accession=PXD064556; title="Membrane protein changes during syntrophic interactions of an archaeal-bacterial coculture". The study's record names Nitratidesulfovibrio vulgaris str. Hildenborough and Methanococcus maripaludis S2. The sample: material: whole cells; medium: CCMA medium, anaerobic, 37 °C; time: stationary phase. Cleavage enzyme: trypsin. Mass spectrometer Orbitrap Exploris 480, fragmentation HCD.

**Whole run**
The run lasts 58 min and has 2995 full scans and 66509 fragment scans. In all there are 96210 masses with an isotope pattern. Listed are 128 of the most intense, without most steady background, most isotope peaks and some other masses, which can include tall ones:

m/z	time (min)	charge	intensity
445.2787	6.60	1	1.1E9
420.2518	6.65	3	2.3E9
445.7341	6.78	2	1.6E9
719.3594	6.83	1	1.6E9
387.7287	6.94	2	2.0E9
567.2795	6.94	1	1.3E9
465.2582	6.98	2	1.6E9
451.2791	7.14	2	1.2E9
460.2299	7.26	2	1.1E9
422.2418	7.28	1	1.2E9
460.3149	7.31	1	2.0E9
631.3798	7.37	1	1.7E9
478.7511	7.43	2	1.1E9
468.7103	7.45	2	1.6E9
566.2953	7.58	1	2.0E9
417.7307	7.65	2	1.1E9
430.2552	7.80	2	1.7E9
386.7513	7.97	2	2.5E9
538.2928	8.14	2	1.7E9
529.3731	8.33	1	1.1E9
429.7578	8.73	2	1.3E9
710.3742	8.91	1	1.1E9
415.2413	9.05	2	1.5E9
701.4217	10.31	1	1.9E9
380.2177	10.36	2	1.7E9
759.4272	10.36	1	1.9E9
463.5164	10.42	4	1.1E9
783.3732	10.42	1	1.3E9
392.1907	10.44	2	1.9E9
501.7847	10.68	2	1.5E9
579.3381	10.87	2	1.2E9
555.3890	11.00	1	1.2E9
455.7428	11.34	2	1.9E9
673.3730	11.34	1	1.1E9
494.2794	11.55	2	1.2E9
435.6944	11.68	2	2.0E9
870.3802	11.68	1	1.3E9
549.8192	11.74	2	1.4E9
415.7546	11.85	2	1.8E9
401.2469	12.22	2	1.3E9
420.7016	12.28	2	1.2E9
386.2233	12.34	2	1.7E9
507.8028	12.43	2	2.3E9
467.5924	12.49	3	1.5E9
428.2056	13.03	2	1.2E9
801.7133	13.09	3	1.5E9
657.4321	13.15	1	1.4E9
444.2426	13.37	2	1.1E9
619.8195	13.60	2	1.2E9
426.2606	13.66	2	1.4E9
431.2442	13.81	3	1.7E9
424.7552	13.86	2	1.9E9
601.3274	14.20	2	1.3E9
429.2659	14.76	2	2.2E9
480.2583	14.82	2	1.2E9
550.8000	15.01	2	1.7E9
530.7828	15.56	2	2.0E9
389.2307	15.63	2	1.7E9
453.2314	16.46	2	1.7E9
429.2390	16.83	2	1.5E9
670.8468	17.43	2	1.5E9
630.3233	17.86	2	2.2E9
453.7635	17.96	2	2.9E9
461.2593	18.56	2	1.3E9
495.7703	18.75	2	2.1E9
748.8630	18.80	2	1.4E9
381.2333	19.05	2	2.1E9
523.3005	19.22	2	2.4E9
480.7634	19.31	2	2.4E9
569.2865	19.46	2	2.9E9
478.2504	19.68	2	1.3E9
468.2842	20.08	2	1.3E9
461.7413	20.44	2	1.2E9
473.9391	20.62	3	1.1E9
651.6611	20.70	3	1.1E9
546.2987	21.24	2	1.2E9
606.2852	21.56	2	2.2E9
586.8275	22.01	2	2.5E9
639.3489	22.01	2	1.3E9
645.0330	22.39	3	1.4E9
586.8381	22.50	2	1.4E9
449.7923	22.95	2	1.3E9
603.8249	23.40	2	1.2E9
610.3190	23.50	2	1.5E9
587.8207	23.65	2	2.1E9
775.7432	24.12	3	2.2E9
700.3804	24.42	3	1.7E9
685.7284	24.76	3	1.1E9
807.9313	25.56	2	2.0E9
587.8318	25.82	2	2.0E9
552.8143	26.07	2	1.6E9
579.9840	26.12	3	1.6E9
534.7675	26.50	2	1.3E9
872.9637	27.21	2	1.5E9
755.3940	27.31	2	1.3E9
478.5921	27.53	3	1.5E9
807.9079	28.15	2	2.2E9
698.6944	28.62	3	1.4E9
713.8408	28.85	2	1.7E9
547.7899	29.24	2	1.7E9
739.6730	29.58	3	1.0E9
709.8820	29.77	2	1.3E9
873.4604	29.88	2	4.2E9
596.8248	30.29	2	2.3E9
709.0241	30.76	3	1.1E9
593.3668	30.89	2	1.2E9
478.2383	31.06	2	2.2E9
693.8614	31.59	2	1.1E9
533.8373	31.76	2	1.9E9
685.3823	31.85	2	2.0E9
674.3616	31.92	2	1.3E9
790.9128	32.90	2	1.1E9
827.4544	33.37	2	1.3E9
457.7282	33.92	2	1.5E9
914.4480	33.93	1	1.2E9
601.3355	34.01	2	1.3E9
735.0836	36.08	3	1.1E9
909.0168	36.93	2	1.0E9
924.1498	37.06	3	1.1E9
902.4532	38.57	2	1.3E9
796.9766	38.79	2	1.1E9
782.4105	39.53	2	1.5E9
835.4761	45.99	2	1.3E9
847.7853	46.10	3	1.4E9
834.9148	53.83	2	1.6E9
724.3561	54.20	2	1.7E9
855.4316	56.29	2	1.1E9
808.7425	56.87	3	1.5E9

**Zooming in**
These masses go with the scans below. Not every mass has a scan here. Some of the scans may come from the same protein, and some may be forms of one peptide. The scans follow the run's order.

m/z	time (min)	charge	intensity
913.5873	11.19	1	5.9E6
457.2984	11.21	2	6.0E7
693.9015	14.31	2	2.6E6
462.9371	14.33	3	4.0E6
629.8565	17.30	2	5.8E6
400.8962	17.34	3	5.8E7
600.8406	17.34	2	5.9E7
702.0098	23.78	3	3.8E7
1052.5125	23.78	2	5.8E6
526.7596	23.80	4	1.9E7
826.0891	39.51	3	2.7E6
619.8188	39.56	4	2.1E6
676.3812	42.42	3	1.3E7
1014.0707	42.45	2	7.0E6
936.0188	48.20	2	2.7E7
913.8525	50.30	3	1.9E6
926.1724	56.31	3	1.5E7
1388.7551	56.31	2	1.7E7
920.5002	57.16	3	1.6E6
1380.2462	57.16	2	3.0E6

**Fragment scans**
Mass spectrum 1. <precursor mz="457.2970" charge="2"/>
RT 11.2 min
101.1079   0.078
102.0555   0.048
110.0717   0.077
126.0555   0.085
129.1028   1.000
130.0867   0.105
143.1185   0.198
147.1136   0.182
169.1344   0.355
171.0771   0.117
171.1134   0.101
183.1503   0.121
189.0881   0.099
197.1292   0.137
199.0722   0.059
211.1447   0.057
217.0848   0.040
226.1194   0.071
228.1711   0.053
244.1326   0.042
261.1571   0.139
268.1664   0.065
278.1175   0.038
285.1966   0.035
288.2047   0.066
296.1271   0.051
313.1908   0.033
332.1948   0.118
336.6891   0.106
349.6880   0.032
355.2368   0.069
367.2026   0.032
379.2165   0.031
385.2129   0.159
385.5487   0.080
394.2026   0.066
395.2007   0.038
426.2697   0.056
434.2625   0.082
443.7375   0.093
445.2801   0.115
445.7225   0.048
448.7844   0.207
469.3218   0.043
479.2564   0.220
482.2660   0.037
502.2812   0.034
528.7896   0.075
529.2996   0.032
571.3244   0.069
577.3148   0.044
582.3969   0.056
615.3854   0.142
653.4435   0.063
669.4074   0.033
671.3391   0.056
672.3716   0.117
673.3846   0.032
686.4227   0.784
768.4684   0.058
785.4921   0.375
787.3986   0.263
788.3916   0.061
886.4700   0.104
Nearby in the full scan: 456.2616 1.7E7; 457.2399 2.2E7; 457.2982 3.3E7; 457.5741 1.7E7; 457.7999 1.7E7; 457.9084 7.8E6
Peaks accounted for:
- 147.11: y1 +K
- 261.16: y2 +N
- 332.19: y3 +A
- 445.28: y4 +L
- 615.39: y6 +GI
- 686.42: y7 +A
- 785.49: y8 +V
- 228.17: b2 +KV
- 582.40: b6
- 653.44: b7 +A
- 129.10: y1-H2O
- 130.09: y1-NH3
- 244.13: y2-NH3
- 768.47: y8-NH3
- 211.14: b2-NH3
- 101.11: a1
- 448.78: parent-NH3++
- 355.24: int. AGIL
Peptide: KVAGILANK 0.99
From: Rhodanese-like domain protein (DVU_1368, Q72CB5, Nitratidesulfovibrio vulgaris)
Another precursor seems to contribute: ESPVAVDTHSTVK [z=3] - b2 217.08, y4 434.26, y5 571.32, y6 672.37, y7 787.40, y8 886.47

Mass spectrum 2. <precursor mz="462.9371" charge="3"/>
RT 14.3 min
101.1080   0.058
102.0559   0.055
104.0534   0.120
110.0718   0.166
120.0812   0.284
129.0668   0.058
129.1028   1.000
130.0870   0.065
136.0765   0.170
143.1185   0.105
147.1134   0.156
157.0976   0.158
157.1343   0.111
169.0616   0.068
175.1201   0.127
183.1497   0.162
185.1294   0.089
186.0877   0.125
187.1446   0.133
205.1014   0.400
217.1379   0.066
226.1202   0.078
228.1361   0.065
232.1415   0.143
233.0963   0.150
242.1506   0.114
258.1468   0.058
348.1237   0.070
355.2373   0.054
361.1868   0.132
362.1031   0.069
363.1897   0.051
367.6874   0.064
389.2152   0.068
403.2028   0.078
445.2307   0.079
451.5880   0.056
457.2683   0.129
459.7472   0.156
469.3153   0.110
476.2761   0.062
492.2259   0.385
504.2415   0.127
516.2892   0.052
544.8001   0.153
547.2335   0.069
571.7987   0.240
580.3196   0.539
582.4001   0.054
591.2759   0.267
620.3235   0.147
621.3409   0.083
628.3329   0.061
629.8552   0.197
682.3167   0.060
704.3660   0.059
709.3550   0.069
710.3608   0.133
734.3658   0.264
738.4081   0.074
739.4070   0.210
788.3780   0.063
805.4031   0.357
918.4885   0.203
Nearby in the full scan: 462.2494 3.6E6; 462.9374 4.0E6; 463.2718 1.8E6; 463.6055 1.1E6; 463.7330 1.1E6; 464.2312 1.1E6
Compared with scan 1, this peptide measures about 473.21 Da heavier. The peaks in common include scan 1's b6. Moved by the same mass: scan 1's y1 to 620.32 (y5 here), y2 to 734.37 (y6 here), y3 to 805.40 (y7 here), y4 to 918.49 (y8 here).
Peaks accounted for:
- 175.12: y1 +R
- 232.14: y2 +G
- 361.19: y3 +E
- 492.23: y4 +M
- 620.32: y5 +K
- 734.37: y6 +N
- 367.69: y6++
- 805.40: y7 +A
- 403.20: y7++
- 918.49: y8 +L
- 459.75: y8++
- 516.29: y9++ +I
- 544.80: y10++ +G
- 580.32: y11++ +A
- 629.86: y12++ +V
- 469.32: b5
- 582.40: b6 +L
- 788.38: y7-NH3
- 621.34: y12-NH3++
- 101.11: a1
- 228.14: int. VAG
- 242.15: int. AGI
- 355.24: int. AGIL
- 102.06: Imm-E
- 104.05: Imm-M
Peptide: KVAGILANKMEGR 0.99
From: Rhodanese-like domain protein (DVU_1368, Q72CB5, Nitratidesulfovibrio vulgaris)

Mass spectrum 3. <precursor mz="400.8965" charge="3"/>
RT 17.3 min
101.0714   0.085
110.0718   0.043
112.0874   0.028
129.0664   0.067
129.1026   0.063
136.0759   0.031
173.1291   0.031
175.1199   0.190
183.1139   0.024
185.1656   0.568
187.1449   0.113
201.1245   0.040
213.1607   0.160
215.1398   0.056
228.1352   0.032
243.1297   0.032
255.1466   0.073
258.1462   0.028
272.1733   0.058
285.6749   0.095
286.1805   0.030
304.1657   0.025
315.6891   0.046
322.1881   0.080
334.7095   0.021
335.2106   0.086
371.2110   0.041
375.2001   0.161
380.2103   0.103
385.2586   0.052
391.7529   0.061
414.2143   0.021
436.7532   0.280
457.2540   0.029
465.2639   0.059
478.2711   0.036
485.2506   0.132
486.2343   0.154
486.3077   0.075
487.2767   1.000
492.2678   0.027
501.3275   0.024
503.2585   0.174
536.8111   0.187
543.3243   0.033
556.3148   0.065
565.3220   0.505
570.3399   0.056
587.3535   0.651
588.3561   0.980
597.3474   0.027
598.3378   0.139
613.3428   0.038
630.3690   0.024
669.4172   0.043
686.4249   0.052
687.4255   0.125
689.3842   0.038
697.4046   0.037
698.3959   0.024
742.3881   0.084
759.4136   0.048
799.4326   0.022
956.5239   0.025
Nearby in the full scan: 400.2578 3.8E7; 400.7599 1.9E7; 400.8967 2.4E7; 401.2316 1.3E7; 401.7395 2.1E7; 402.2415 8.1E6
Peaks accounted for:
- 175.12: y1 +R
- 501.33: y4 +AVR
- 630.37: y5 +E
- 315.69: y5++
- 759.41: y6 +E
- 380.21: y6++
- 436.75: y7++ +L
- 487.28: y8++ +T
- 536.81: y9++ +V
- 565.32: y10++ +G
- 129.07: b2 +AG
- 228.14: b3 +V
- 613.34: y5-NH3
- 742.39: y6-NH3
- 956.52: y8-NH3
- 478.27: y8-H2O++
- 556.31: y10-H2O++
- 101.07: a2
- 258.15: int. GVT
- 112.09: Imm-R-NH3
Peptide: AGVTLEEAVRR 0.99
From: Rhodanese-like domain protein (DVU_1368, Q72CB5, Nitratidesulfovibrio vulgaris)
Another precursor seems to contribute: LVTTLPR [z=2] - b2 213.16, y2 272.17, y3 385.26, y4 486.31, y5 587.35, y6 686.42

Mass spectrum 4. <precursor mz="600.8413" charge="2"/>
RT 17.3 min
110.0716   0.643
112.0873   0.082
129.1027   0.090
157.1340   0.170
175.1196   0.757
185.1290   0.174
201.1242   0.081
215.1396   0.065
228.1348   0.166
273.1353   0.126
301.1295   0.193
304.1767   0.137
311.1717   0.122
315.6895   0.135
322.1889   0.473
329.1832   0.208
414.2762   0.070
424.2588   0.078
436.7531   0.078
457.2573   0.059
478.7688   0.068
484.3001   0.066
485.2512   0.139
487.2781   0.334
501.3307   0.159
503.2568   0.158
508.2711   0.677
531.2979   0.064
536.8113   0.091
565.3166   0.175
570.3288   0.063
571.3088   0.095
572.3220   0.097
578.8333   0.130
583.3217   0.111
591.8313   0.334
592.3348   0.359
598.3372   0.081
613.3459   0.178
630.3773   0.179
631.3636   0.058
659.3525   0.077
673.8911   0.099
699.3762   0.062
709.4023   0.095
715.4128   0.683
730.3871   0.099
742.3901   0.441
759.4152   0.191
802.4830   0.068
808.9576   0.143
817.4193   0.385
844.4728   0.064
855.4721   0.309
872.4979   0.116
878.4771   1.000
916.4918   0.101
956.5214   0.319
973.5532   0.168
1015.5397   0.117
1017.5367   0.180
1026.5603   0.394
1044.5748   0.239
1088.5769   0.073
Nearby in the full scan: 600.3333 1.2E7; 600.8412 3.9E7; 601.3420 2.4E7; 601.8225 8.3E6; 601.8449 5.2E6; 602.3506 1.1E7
The same neutral mass as scan 3, at another charge and at about the same time. Shared peaks include that scan's y4, y5, y5++, y6, y7++, y8++, y9++ and y10++.
Peaks accounted for:
- 175.12: y1 +R
- 501.33: y4 +AVR
- 630.38: y5 +E
- 315.69: y5++
- 759.42: y6 +E
- 872.50: y7 +L
- 436.75: y7++
- 973.55: y8 +T
- 487.28: y8++
- 536.81: y9++ +V
- 565.32: y10++ +G
- 228.13: b3 +AGV
- 329.18: b4 +T
- 571.31: b6 +LE
- 1026.56: b10
- 484.30: y4-NH3
- 613.35: y5-NH3
- 742.39: y6-NH3
- 855.47: y7-NH3
- 956.52: y8-NH3
- 478.77: y8-NH3++
- 311.17: b4-H2O
- 424.26: b5-H2O
- 591.83: parent-H2O++
- 592.33: parent-NH3++
- 201.12: int. VT
- 215.14: int. TL
- 112.09: Imm-R-NH3
Peptide: AGVTLEEAVRR 0.99
From: Rhodanese-like domain protein (DVU_1368, Q72CB5, Nitratidesulfovibrio vulgaris)
Another precursor seems to contribute: IATVSAQGELGR [z=2] - b2 185.13, y6 659.35, y7 730.39, y8 817.42, y9 916.49, y10 1017.54, y11 1088.58

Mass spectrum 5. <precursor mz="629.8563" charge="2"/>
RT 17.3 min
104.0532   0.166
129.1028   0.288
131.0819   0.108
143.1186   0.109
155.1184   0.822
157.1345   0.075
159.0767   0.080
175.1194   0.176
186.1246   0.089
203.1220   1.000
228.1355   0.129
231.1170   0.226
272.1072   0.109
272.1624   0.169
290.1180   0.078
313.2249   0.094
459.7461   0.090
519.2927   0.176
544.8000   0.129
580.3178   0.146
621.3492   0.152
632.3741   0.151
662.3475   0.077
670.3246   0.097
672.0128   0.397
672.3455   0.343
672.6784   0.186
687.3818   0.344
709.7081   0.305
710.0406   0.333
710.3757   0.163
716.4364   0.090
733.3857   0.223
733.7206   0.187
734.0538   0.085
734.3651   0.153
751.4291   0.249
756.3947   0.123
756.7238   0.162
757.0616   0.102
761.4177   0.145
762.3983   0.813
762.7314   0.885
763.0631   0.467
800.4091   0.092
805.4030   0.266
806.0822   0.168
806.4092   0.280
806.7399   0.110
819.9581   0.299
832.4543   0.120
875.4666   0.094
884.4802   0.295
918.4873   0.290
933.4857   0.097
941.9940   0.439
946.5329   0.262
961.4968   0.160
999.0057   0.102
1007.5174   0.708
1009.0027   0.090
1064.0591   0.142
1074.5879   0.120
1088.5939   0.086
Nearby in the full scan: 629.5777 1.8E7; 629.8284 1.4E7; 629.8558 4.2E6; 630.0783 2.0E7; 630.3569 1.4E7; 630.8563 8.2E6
Compared with scan 2, the neutral mass is about 128.09 Da lighter. Recurring here: scan 2's y1, y6, y7, y8, y8++, y10++ and y11++.
Peaks accounted for:
- 175.12: y1 +R
- 734.37: y6
- 805.40: y7 +A
- 918.49: y8 +L
- 459.75: y8++
- 1088.59: y10 +GI
- 544.80: y10++
- 580.32: y11++ +A
- 228.14: b3 +VAG
- 143.12: a2
- 104.05: Imm-M
Peptide: VAGILANKMEGR 0.90
From: Rhodanese-like domain protein (DVU_1368, Q72CB5, Nitratidesulfovibrio vulgaris)
Another precursor seems to contribute: VMSAIMDEHKGRVDGKELSSAVR [z=4] - b2 231.12, y5 519.29, y6 632.37, y7 761.42, y9 946.53

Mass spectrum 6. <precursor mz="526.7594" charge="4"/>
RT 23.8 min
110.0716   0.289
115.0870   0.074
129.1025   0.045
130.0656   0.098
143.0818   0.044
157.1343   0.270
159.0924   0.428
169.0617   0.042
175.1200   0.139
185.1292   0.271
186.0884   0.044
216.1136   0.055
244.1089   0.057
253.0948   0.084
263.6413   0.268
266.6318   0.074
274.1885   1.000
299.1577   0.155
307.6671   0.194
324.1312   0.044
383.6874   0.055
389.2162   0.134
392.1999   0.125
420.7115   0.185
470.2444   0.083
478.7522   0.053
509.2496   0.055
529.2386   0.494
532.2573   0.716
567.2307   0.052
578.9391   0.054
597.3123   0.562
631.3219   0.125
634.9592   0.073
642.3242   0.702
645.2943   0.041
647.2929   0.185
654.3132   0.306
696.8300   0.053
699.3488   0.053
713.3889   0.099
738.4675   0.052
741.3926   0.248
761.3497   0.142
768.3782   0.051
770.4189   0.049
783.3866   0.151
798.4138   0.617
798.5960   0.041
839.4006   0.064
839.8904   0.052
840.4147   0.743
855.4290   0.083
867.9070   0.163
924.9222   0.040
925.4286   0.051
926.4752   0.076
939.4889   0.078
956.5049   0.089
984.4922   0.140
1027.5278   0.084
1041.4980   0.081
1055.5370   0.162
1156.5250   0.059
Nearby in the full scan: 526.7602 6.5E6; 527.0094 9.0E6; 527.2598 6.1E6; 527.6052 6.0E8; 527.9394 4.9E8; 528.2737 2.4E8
Peaks accounted for:
- 175.12: y1 +R
- 532.26: y4 +PME
- 266.63: y4++
- 631.32: y5 +V
- 768.38: y6 +H
- 855.43: y7 +S
- 1041.50: y8 +W
- 1156.53: y9 +D
- 647.29: y10++ +H
- 696.83: y11++ +V
- 761.35: y12++ +E
- 839.40: y14++ +GV
- 867.91: y15++ +G
- 578.94: y15+++
- 924.92: y16++ +N
- 185.13: b2 +LA
- 157.13: a2
- 110.07: Imm-H
- 159.09: Imm-W
- 925.43: y16++ isotope
Peptide: LAANGGVEVHDWSHVPMER 0.99
From: Rhodanese-like domain protein (DVU_1368, Q72CB5, Nitratidesulfovibrio vulgaris)
Another precursor seems to contribute: AARDDIVGWAHDVR [z=3] - b2 143.08, y2 274.19, y3 389.22, b5 529.24, y5 597.31, b6 642.32, b7 741.39, y6 783.39, b8 798.41, y7 840.41, y8 939.49, b9 984.49, b10 1055.54

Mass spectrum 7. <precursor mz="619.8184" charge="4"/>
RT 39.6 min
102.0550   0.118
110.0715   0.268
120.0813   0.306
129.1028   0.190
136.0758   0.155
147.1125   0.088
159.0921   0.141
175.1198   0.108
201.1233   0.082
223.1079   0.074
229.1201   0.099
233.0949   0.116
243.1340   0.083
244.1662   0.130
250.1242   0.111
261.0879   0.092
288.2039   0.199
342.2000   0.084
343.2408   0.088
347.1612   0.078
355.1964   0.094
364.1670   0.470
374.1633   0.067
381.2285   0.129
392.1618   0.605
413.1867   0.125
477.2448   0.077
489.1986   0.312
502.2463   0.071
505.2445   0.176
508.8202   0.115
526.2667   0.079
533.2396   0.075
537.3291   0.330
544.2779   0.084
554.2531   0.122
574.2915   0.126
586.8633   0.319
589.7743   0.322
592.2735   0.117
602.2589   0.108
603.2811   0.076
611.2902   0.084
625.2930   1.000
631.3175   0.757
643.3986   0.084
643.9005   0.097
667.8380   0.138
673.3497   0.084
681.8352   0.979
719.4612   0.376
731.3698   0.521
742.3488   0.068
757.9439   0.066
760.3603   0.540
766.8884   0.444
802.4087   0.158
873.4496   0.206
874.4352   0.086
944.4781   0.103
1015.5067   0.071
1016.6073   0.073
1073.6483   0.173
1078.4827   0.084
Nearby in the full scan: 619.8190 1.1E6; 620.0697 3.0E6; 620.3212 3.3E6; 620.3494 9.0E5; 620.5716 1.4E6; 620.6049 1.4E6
Peaks accounted for:
- 175.12: y1 +R
- 288.20: y2 +L
- 574.29: y5 +GND
- 631.32: y6 +G
- 760.36: y7 +E
- 873.45: y8 +L
- 944.48: y9 +A
- 554.25: b11++
- 589.77: b12++ +A
- 625.29: b13++ +A
- 681.84: b14++ +L
- 731.37: b15++ +V
- 766.89: b16++ +A
- 802.41: b17++ +A
- 742.35: y7-H2O
- 201.12: int. DL-CO
- 229.12: int. DL
- 243.13: int. LE
- 102.06: Imm-E
- 110.07: Imm-H
Peptide: MGARPDEHGGVAALVAALEGGNDLR 0.99
From: Rhodanese-like domain protein (DVU_1368, Q72CB5, Nitratidesulfovibrio vulgaris)

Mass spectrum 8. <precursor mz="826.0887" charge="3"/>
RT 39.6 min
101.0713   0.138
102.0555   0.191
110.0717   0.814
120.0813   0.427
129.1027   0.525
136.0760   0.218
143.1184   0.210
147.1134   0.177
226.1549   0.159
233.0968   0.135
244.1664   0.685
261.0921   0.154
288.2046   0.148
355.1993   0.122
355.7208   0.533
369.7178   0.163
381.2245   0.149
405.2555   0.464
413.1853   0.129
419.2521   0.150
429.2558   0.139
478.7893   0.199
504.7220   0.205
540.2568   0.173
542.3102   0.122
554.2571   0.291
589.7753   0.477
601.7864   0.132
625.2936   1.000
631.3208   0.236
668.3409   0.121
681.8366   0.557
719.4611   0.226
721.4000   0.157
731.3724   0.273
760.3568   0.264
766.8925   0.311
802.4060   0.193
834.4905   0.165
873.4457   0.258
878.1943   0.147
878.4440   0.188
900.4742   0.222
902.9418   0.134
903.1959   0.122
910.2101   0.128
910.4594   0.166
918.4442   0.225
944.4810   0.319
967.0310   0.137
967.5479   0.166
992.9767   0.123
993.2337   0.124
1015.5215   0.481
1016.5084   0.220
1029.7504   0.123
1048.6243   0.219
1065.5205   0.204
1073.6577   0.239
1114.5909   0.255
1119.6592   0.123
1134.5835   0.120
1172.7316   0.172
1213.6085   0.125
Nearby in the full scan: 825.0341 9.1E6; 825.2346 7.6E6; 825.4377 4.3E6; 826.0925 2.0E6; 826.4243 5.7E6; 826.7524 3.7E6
Same neutral mass as scan 7, at another charge and at about the same time. Recurring here: that scan's b15++, b16++, b17++, y2, y6, y7, y8 and y9.
Peaks accounted for:
- 288.20: y2 +LR
- 631.32: y6
- 760.36: y7 +E
- 873.45: y8 +L
- 944.48: y9 +A
- 1015.52: y10 +A
- 1114.59: y11 +V
- 504.72: b10++
- 554.26: b11++ +V
- 589.78: b12++ +A
- 625.29: b13++ +A
- 681.84: b14++ +L
- 731.37: b15++ +V
- 766.89: b16++ +A
- 802.41: b17++ +A
- 102.06: Imm-E
- 110.07: Imm-H
Peptide: MGARPDEHGGVAALVAALEGGNDLR 0.90
From: Rhodanese-like domain protein (DVU_1368, Q72CB5, Nitratidesulfovibrio vulgaris)

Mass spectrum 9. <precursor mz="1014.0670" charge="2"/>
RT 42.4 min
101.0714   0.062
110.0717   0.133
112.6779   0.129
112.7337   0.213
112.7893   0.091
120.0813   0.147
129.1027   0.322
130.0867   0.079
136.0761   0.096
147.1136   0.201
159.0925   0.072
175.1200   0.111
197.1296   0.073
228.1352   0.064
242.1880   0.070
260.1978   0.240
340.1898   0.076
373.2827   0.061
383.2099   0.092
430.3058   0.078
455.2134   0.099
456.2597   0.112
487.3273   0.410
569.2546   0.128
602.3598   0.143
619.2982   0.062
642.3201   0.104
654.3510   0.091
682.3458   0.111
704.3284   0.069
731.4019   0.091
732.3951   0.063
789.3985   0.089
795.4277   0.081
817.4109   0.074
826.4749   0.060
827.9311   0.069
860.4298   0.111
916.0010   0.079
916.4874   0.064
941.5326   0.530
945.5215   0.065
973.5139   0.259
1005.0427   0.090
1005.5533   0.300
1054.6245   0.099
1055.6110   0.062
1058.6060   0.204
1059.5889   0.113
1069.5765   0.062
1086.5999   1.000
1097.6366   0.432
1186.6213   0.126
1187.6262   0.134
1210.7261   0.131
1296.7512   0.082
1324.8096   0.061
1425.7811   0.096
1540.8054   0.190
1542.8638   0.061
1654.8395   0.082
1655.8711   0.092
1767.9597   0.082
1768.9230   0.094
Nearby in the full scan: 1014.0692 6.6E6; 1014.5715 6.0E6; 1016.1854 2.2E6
Peaks accounted for:
- 147.11: y1 +K
- 260.20: y2 +L
- 373.28: y3 +L
- 430.31: y4 +G
- 487.33: y5 +G
- 602.36: y6 +D
- 731.40: y7 +E
- 941.53: y9 +PL
- 1054.62: y10 +L
- 456.26: b4
- 642.32: b6 +GE
- 789.40: b7 +F
- 860.43: b8 +A
- 973.51: b9 +L
- 1086.60: b10 +L
- 1296.75: b12 +PL
- 1425.78: b13 +E
- 1540.81: b14 +D
- 1654.84: b16 +GG
- 827.93: b16++
- 1767.96: b17 +L
- 129.10: y1-H2O
- 130.09: y1-NH3
- 242.19: y2-H2O
- 826.47: y8-H2O
- 1069.58: b10-NH3
- 945.52: a9
- 1058.61: a10
- 1005.55: parent-NH3++
- 228.14: int. GGL
- 340.19: int. PLE
- 455.21: int. PLED
- 120.08: Imm-F
Peptide: RGLEGEFALLPLEDGGLLK 0.99
From: Rhodanese-like domain protein (DVU_1368, Q72CB5, Nitratidesulfovibrio vulgaris)

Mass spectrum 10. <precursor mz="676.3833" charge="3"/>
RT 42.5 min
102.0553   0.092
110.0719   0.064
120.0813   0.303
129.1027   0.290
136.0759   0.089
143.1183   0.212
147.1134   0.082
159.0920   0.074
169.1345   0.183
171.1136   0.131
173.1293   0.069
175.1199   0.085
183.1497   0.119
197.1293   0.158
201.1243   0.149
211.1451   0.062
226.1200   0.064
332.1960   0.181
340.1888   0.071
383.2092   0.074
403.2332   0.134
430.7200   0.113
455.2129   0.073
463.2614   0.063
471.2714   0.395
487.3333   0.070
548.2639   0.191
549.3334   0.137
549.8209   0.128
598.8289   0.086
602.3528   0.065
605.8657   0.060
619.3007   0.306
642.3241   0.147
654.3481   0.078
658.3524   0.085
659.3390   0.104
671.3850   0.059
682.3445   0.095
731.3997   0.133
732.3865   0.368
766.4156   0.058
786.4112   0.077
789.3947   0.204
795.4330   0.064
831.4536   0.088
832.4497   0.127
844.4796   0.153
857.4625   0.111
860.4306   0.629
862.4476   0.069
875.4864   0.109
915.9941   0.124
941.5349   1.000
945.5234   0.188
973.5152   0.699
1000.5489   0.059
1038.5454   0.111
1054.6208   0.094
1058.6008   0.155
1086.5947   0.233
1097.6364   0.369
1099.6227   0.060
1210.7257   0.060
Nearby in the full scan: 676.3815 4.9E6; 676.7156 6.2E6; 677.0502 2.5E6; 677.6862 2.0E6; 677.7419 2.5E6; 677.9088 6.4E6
Same neutral mass as scan 9, in a different charge state and at about the same time. Recurring here: that scan's b8, b9, b10, y1, y6, y7, y9 and y10.
Peaks accounted for:
- 147.11: y1 +K
- 602.35: y6
- 731.40: y7 +E
- 844.48: y8 +L
- 941.53: y9 +P
- 471.27: y9++
- 1054.62: y10 +L
- 642.32: b6
- 789.39: b7 +F
- 860.43: b8 +A
- 430.72: b8++
- 973.52: b9 +L
- 1086.59: b10 +L
- 129.10: y1-H2O
- 945.52: a9
- 1058.60: a10
- 143.12: int. GL-CO
- 171.11: int. GL
- 183.15: int. LP-CO
- 211.15: int. LP
- 332.20: int. FAL
- 340.19: int. PLE
- 455.21: int. PLED
- 102.06: Imm-E
- 120.08: Imm-F
Peptide: RGLEGEFALLPLEDGGLLK 0.99
From: Rhodanese-like domain protein (DVU_1368, Q72CB5, Nitratidesulfovibrio vulgaris)

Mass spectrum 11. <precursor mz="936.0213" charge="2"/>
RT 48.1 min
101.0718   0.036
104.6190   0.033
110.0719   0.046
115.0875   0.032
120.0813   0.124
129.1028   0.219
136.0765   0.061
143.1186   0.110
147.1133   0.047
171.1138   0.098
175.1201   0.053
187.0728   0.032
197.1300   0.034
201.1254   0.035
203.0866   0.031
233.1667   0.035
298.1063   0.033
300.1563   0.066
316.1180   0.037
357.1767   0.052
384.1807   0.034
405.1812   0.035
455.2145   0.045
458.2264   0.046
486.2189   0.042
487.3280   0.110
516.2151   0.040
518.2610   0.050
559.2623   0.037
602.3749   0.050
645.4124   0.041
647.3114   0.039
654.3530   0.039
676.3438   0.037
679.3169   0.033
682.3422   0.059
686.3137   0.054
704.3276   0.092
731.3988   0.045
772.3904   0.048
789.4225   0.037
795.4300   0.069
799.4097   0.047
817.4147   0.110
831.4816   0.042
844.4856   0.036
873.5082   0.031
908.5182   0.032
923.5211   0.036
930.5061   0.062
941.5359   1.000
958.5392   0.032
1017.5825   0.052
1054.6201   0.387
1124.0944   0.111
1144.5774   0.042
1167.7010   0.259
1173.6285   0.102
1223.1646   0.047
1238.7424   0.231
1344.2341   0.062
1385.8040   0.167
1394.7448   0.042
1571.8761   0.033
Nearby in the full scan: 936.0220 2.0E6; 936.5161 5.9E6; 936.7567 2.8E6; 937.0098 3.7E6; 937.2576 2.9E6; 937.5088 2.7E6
Against scan 9, this peptide measures about 156.09 Da lighter. Shared peaks include scan 9's y1, y5, y7, y9 and y10. Moved by the same mass: scan 9's b6 to 486.22 (b5 here), b8 to 704.33 (b7 here), b9 to 817.41 (b8 here), b10 to 930.51 (b9 here).
Peaks accounted for:
- 147.11: y1 +K
- 487.33: y5
- 731.40: y7 +ED
- 844.49: y8 +L
- 941.54: y9 +P
- 1054.62: y10 +L
- 1167.70: y11 +L
- 1238.74: y12 +A
- 1385.80: y13 +F
- 1571.88: y15 +GE
- 171.11: b2 +GL
- 300.16: b3 +E
- 357.18: b4 +G
- 486.22: b5 +E
- 704.33: b7 +FA
- 817.41: b8 +L
- 930.51: b9 +L
- 129.10: y1-H2O
- 923.52: y9-H2O
- 686.31: b7-H2O
- 799.41: b8-H2O
- 143.12: a2
- 458.23: a5
- 789.42: a8
- 187.07: int. EG
- 298.11: int. EGE-H2O
- 316.12: int. EGE
- 405.18: int. GEFA
- 455.21: int. PLED
- 120.08: Imm-F
Peptide: GLEGEFALLPLEDGGLLK 0.99
From: Rhodanese-like domain protein (DVU_1368, Q72CB5, Nitratidesulfovibrio vulgaris)

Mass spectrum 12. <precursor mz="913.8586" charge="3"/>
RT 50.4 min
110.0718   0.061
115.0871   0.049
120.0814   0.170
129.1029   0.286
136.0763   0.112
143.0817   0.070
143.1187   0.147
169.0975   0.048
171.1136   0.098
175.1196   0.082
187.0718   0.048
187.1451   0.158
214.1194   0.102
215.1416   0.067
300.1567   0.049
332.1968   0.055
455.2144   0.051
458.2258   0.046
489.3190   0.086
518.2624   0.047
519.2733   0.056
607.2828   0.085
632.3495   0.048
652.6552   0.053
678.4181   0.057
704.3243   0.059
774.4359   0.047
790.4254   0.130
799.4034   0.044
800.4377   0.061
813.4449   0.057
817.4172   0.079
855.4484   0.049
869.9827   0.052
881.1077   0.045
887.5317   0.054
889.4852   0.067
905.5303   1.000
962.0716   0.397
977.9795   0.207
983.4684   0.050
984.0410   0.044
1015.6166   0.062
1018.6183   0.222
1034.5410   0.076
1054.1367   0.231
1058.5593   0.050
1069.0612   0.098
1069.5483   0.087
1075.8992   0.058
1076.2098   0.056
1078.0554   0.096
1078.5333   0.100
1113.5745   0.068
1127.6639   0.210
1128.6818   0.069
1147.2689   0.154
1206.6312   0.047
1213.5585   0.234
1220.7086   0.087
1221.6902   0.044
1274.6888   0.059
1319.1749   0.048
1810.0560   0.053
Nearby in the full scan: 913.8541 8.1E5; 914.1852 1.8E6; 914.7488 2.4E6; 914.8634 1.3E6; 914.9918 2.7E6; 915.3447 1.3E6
Compared with scan 11, this peptide measures about 868.53 Da heavier. The peaks in common include that scan's b2, b3, b7 and b8. Shifted by that mass: scan 11's y1 to 1015.62 (y9 here), y9 to 1810.06 (y17 here).
Peaks accounted for:
- 175.12: y1 +R
- 489.32: y4 +KVS
- 774.44: y7 +VAD
- 887.53: y8 +L
- 1015.62: y9 +K
- 678.42: y13++
- 1810.06: y17
- 905.53: y17++
- 962.07: y18++ +L
- 1018.62: y19++ +L
- 1054.14: y20++ +A
- 1127.66: y21++ +F
- 1220.71: y23++ +GE
- 171.11: b2 +GL
- 300.16: b3 +E
- 704.32: b7
- 817.42: b8 +L
- 799.40: b8-H2O
- 1274.69: b25-NH3++
- 143.12: a2
- 187.07: int. EG
- 332.20: int. FAL
- 455.21: int. PLED
- 120.08: Imm-F
Peptide: GLEGEFALLPLEDGGLLKLVADKVSR 0.99
From: Rhodanese-like domain protein (DVU_1368, Q72CB5, Nitratidesulfovibrio vulgaris)

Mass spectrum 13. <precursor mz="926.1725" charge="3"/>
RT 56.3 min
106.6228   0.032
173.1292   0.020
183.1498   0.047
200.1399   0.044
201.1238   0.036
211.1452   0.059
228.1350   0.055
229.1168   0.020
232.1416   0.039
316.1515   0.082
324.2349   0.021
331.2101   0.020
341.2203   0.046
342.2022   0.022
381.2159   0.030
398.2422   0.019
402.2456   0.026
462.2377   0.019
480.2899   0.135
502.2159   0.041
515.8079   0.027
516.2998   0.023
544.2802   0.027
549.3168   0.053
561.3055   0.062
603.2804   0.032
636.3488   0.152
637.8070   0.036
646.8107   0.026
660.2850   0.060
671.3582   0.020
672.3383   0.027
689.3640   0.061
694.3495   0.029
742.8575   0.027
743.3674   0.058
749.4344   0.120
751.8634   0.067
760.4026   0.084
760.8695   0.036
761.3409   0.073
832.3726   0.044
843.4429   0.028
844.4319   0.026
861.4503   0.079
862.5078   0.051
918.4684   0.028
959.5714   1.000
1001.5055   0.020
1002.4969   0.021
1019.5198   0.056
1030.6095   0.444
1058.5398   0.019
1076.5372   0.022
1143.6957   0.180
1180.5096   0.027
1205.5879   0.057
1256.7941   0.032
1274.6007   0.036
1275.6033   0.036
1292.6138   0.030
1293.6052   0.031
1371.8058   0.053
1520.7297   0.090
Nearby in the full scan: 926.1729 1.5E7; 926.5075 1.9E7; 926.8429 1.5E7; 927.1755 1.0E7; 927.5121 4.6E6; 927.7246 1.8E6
Peaks accounted for:
- 232.14: y2 +GR
- 331.21: y3 +V
- 402.25: y4 +A
- 549.32: y5 +F
- 636.35: y6 +S
- 749.43: y7 +L
- 959.57: y9 +PL
- 480.29: y9++
- 1030.61: y10 +A
- 515.81: y10++
- 1143.70: y11 +L
- 1371.81: y13 +DL
- 228.14: b2 +QV
- 341.22: b3 +I
- 398.24: b4 +G
- 561.31: b5 +Y
- 689.36: b6 +Q
- 760.40: b7 +A
- 861.45: b8 +T
- 918.47: b9 +G
- 1019.52: b10 +T
- 1076.54: b11 +G
- 1205.59: b12 +E
- 1292.61: b13 +S
- 1520.73: b15 +LD
- 381.22: b4-NH3
- 544.28: b5-NH3
- 671.36: b6-H2O
- 672.34: b6-NH3
- 843.44: b8-H2O
- 844.43: b8-NH3
- 1001.51: b10-H2O
- 1002.50: b10-NH3
- 1058.54: b11-H2O
- 1274.60: b13-H2O
- 200.14: a2
- 173.13: int. SL-CO
- 183.15: int. PL-CO
- 201.12: int. SL
- 211.15: int. PL
- 316.15: int. SLD
- 342.20: int. LDL
- 462.24: int. IGYQ
- 1275.60: b13-H2O isotope
Peptide: QVIGYQATGTGESLDLLAPLLSFAVGR 0.99
From: Rhodanese-like domain protein (DVU_1368, Q72CB5, Nitratidesulfovibrio vulgaris)

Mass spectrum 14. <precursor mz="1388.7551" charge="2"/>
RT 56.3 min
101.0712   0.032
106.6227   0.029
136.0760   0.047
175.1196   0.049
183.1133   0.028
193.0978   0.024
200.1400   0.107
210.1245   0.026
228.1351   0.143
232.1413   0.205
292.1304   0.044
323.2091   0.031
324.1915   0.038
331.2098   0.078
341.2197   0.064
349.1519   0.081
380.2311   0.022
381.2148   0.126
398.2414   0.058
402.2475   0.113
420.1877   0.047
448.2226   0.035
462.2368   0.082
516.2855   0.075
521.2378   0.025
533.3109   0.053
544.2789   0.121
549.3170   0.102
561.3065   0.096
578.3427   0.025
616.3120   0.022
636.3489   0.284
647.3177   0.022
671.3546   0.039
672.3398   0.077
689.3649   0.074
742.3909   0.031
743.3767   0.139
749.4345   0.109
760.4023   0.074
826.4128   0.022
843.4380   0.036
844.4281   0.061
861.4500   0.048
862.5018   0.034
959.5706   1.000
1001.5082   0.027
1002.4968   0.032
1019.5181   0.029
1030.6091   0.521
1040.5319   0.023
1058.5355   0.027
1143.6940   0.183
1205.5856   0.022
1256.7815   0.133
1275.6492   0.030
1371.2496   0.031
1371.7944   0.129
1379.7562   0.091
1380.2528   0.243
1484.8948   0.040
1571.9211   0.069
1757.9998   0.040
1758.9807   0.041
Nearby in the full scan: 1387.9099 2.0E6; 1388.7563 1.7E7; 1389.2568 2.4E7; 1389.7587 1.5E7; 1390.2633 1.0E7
The same neutral mass as scan 13, at another charge and at about the same time. Shared peaks include scan 13's y4, y5, y6, y7, y9, y10, y11 and y13.
Peaks accounted for:
- 175.12: y1 +R
- 232.14: y2 +G
- 331.21: y3 +V
- 402.25: y4 +A
- 549.32: y5 +F
- 636.35: y6 +S
- 749.43: y7 +L
- 959.57: y9 +PL
- 1030.61: y10 +A
- 1143.69: y11 +L
- 1256.78: y12 +L
- 1371.79: y13 +D
- 1484.89: y14 +L
- 1571.92: y15 +S
- 1758.00: y17 +GE
- 228.14: b2 +QV
- 341.22: b3 +I
- 398.24: b4 +G
- 561.31: b5 +Y
- 689.36: b6 +Q
- 760.40: b7 +A
- 861.45: b8 +T
- 1019.52: b10 +GT
- 1205.59: b12 +GE
- 210.12: b2-H2O
- 323.21: b3-H2O
- 324.19: b3-NH3
- 380.23: b4-H2O
- 381.21: b4-NH3
- 544.28: b5-NH3
- 671.35: b6-H2O
- 672.34: b6-NH3
- 742.39: b7-H2O
- 743.38: b7-NH3
- 843.44: b8-H2O
- 844.43: b8-NH3
- 1001.51: b10-H2O
- 1002.50: b10-NH3
- 1058.54: b11-H2O
- 101.07: a1
- 200.14: a2
- 533.31: a5
- 1379.76: parent-H2O++
- 292.13: int. YQ
- 349.15: int. GYQ
- 420.19: int. GYQA
- 462.24: int. IGYQ
- 136.08: Imm-Y
- 1380.25: parent-H2O++ isotope
Peptide: QVIGYQATGTGESLDLLAPLLSFAVGR 0.99
From: Rhodanese-like domain protein (DVU_1368, Q72CB5, Nitratidesulfovibrio vulgaris)

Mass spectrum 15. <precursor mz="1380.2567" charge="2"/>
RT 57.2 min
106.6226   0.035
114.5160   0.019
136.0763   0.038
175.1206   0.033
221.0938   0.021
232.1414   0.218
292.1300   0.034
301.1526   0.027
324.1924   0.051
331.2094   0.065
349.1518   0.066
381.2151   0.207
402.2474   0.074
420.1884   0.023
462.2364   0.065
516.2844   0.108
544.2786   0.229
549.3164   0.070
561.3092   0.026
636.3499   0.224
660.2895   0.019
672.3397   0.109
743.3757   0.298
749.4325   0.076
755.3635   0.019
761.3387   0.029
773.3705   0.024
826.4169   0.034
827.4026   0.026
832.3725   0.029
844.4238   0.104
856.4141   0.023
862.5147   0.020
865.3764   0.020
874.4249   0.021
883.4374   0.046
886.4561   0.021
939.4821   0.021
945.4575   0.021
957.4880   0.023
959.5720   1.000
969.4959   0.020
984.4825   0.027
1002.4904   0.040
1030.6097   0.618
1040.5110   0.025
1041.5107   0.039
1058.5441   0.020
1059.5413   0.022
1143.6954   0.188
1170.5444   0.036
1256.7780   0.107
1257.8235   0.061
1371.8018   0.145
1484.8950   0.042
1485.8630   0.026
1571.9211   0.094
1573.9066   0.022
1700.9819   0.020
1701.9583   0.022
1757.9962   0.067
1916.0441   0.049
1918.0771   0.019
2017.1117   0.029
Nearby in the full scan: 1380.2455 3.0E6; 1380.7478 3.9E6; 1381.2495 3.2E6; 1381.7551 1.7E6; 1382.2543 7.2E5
Compared with scan 14, this peptide measures about 17.00 Da lighter. Recurring here: that scan's y9, y10, y11, y12, y13, y14, y15 and y17.
Peaks accounted for:
- 175.12: y1 +R
- 232.14: y2 +G
- 331.21: y3 +V
- 402.25: y4 +A
- 549.32: y5 +F
- 636.35: y6 +S
- 749.43: y7 +L
- 862.51: y8 +L
- 959.57: y9 +P
- 1030.61: y10 +A
- 1143.70: y11 +L
- 1256.78: y12 +L
- 1371.80: y13 +D
- 1484.90: y14 +L
- 1571.92: y15 +S
- 1700.98: y16 +E
- 1758.00: y17 +G
- 1916.04: y19 +GT
- 2017.11: y20 +T
- 324.19: b3 +[-17.0265]-QVI
- 381.22: b4 +G
- 544.28: b5 +Y
- 672.34: b6 +Q
- 743.38: b7 +A
- 844.42: b8 +T
- 1002.49: b10 +GT
- 826.42: b8-H2O
- 827.40: b8-NH3
- 883.44: b9-H2O
- 984.48: b10-H2O
- 1041.51: b11-H2O
- 1170.54: b12-H2O
- 516.28: a5
- 221.09: int. GY
- 292.13: int. YQ
- 301.15: int. QAT
- 349.15: int. GYQ
- 420.19: int. GYQA
- 462.24: int. IGYQ
- 136.08: Imm-Y
Peptide: [-17.0265]-QVIGYQATGTGESLDLLAPLLSFAVGR 0.90
From: Rhodanese-like domain protein (DVU_1368, Q72CB5, Nitratidesulfovibrio vulgaris)

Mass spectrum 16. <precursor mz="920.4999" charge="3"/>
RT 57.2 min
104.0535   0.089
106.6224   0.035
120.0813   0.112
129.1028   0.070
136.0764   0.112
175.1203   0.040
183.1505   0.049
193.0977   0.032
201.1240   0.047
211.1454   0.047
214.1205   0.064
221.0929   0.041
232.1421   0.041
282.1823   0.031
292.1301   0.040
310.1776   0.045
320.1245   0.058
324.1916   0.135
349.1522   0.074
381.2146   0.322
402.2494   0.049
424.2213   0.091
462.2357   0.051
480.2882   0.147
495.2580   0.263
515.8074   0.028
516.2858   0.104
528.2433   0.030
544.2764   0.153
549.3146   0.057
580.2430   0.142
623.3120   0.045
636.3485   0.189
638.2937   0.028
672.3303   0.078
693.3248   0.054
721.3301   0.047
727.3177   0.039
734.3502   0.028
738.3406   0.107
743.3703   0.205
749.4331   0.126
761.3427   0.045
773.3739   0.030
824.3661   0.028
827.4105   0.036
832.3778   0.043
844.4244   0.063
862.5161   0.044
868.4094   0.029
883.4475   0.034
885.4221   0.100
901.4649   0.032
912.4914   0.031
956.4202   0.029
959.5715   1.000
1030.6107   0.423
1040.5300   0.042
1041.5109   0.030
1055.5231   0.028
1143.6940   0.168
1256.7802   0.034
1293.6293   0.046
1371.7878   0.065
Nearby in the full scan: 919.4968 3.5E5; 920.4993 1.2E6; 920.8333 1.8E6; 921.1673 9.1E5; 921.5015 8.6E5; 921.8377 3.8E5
The same neutral mass as scan 15, at another charge and at about the same time. Shared peaks include scan 15's y6, y7, y8, y9, y10, y11, y12 and y13.
Peaks accounted for:
- 175.12: y1 +R
- 232.14: y2 +G
- 402.25: y4 +AV
- 549.31: y5 +F
- 636.35: y6 +S
- 749.43: y7 +L
- 862.52: y8 +L
- 959.57: y9 +P
- 480.29: y9++
- 1030.61: y10 +A
- 515.81: y10++
- 1143.69: y11 +L
- 1256.78: y12 +L
- 1371.79: y13 +D
- 324.19: b3 +[-17.0265]-QVI
- 381.21: b4 +G
- 544.28: b5 +Y
- 672.33: b6 +Q
- 743.37: b7 +A
- 844.42: b8 +T
- 193.10: b2-H2O
- 883.45: b9-H2O
- 1041.51: b11-H2O
- 516.29: a5
- 183.15: int. PL-CO
- 201.12: int. SL
- 211.15: int. PL
- 221.09: int. GY
- 282.18: int. LAP
- 292.13: int. YQ
- 349.15: int. GYQ
- 462.24: int. IGYQ
- 120.08: Imm-F
- 136.08: Imm-Y
Peptide: [-17.0265]-QVIGYQATGTGESLDLLAPLLSFAVGR 0.99
From: Rhodanese-like domain protein (DVU_1368, Q72CB5, Nitratidesulfovibrio vulgaris)

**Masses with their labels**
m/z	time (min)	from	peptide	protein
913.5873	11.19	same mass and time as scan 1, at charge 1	KVAGILANK	Rhodanese-like domain protein (Q72CB5)
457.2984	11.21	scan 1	KVAGILANK	Rhodanese-like domain protein (Q72CB5)
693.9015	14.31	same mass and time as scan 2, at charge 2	KVAGILANKMEGR	Rhodanese-like domain protein (Q72CB5)
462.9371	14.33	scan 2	KVAGILANKMEGR	Rhodanese-like domain protein (Q72CB5)
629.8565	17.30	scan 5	VAGILANKMEGR	Rhodanese-like domain protein (Q72CB5)
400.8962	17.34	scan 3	AGVTLEEAVRR	Rhodanese-like domain protein (Q72CB5)
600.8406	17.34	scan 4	AGVTLEEAVRR	Rhodanese-like domain protein (Q72CB5)
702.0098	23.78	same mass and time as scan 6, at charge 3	LAANGGVEVHDWSHVPMER	Rhodanese-like domain protein (Q72CB5)
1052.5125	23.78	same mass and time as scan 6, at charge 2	LAANGGVEVHDWSHVPMER	Rhodanese-like domain protein (Q72CB5)
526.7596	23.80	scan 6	LAANGGVEVHDWSHVPMER	Rhodanese-like domain protein (Q72CB5)
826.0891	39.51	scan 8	MGARPDEHGGVAALVAALEGGNDLR	Rhodanese-like domain protein (Q72CB5)
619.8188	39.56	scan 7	MGARPDEHGGVAALVAALEGGNDLR	Rhodanese-like domain protein (Q72CB5)
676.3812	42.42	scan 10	RGLEGEFALLPLEDGGLLK	Rhodanese-like domain protein (Q72CB5)
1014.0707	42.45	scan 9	RGLEGEFALLPLEDGGLLK	Rhodanese-like domain protein (Q72CB5)
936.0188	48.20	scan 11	GLEGEFALLPLEDGGLLK	Rhodanese-like domain protein (Q72CB5)
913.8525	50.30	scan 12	GLEGEFALLPLEDGGLLKLVADKVSR	Rhodanese-like domain protein (Q72CB5)
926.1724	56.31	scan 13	QVIGYQATGTGESLDLLAPLLSFAVGR	Rhodanese-like domain protein (Q72CB5)
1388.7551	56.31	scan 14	QVIGYQATGTGESLDLLAPLLSFAVGR	Rhodanese-like domain protein (Q72CB5)
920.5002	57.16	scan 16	[-17.0265]-QVIGYQATGTGESLDLLAPLLSFAVGR	Rhodanese-like domain protein (Q72CB5)
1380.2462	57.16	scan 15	[-17.0265]-QVIGYQATGTGESLDLLAPLLSFAVGR	Rhodanese-like domain protein (Q72CB5)

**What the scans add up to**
- Scans 1, 2, 3, 4, 5, 6, 7, 8, 9, 10, 11, 12, 13, 14, 15 and 16: 10 peptides of Rhodanese-like domain protein (DVU_1368, Q72CB5, Nitratidesulfovibrio vulgaris). These scans cover residues 190-233, 341-404 and 426-438 of its 540 residues.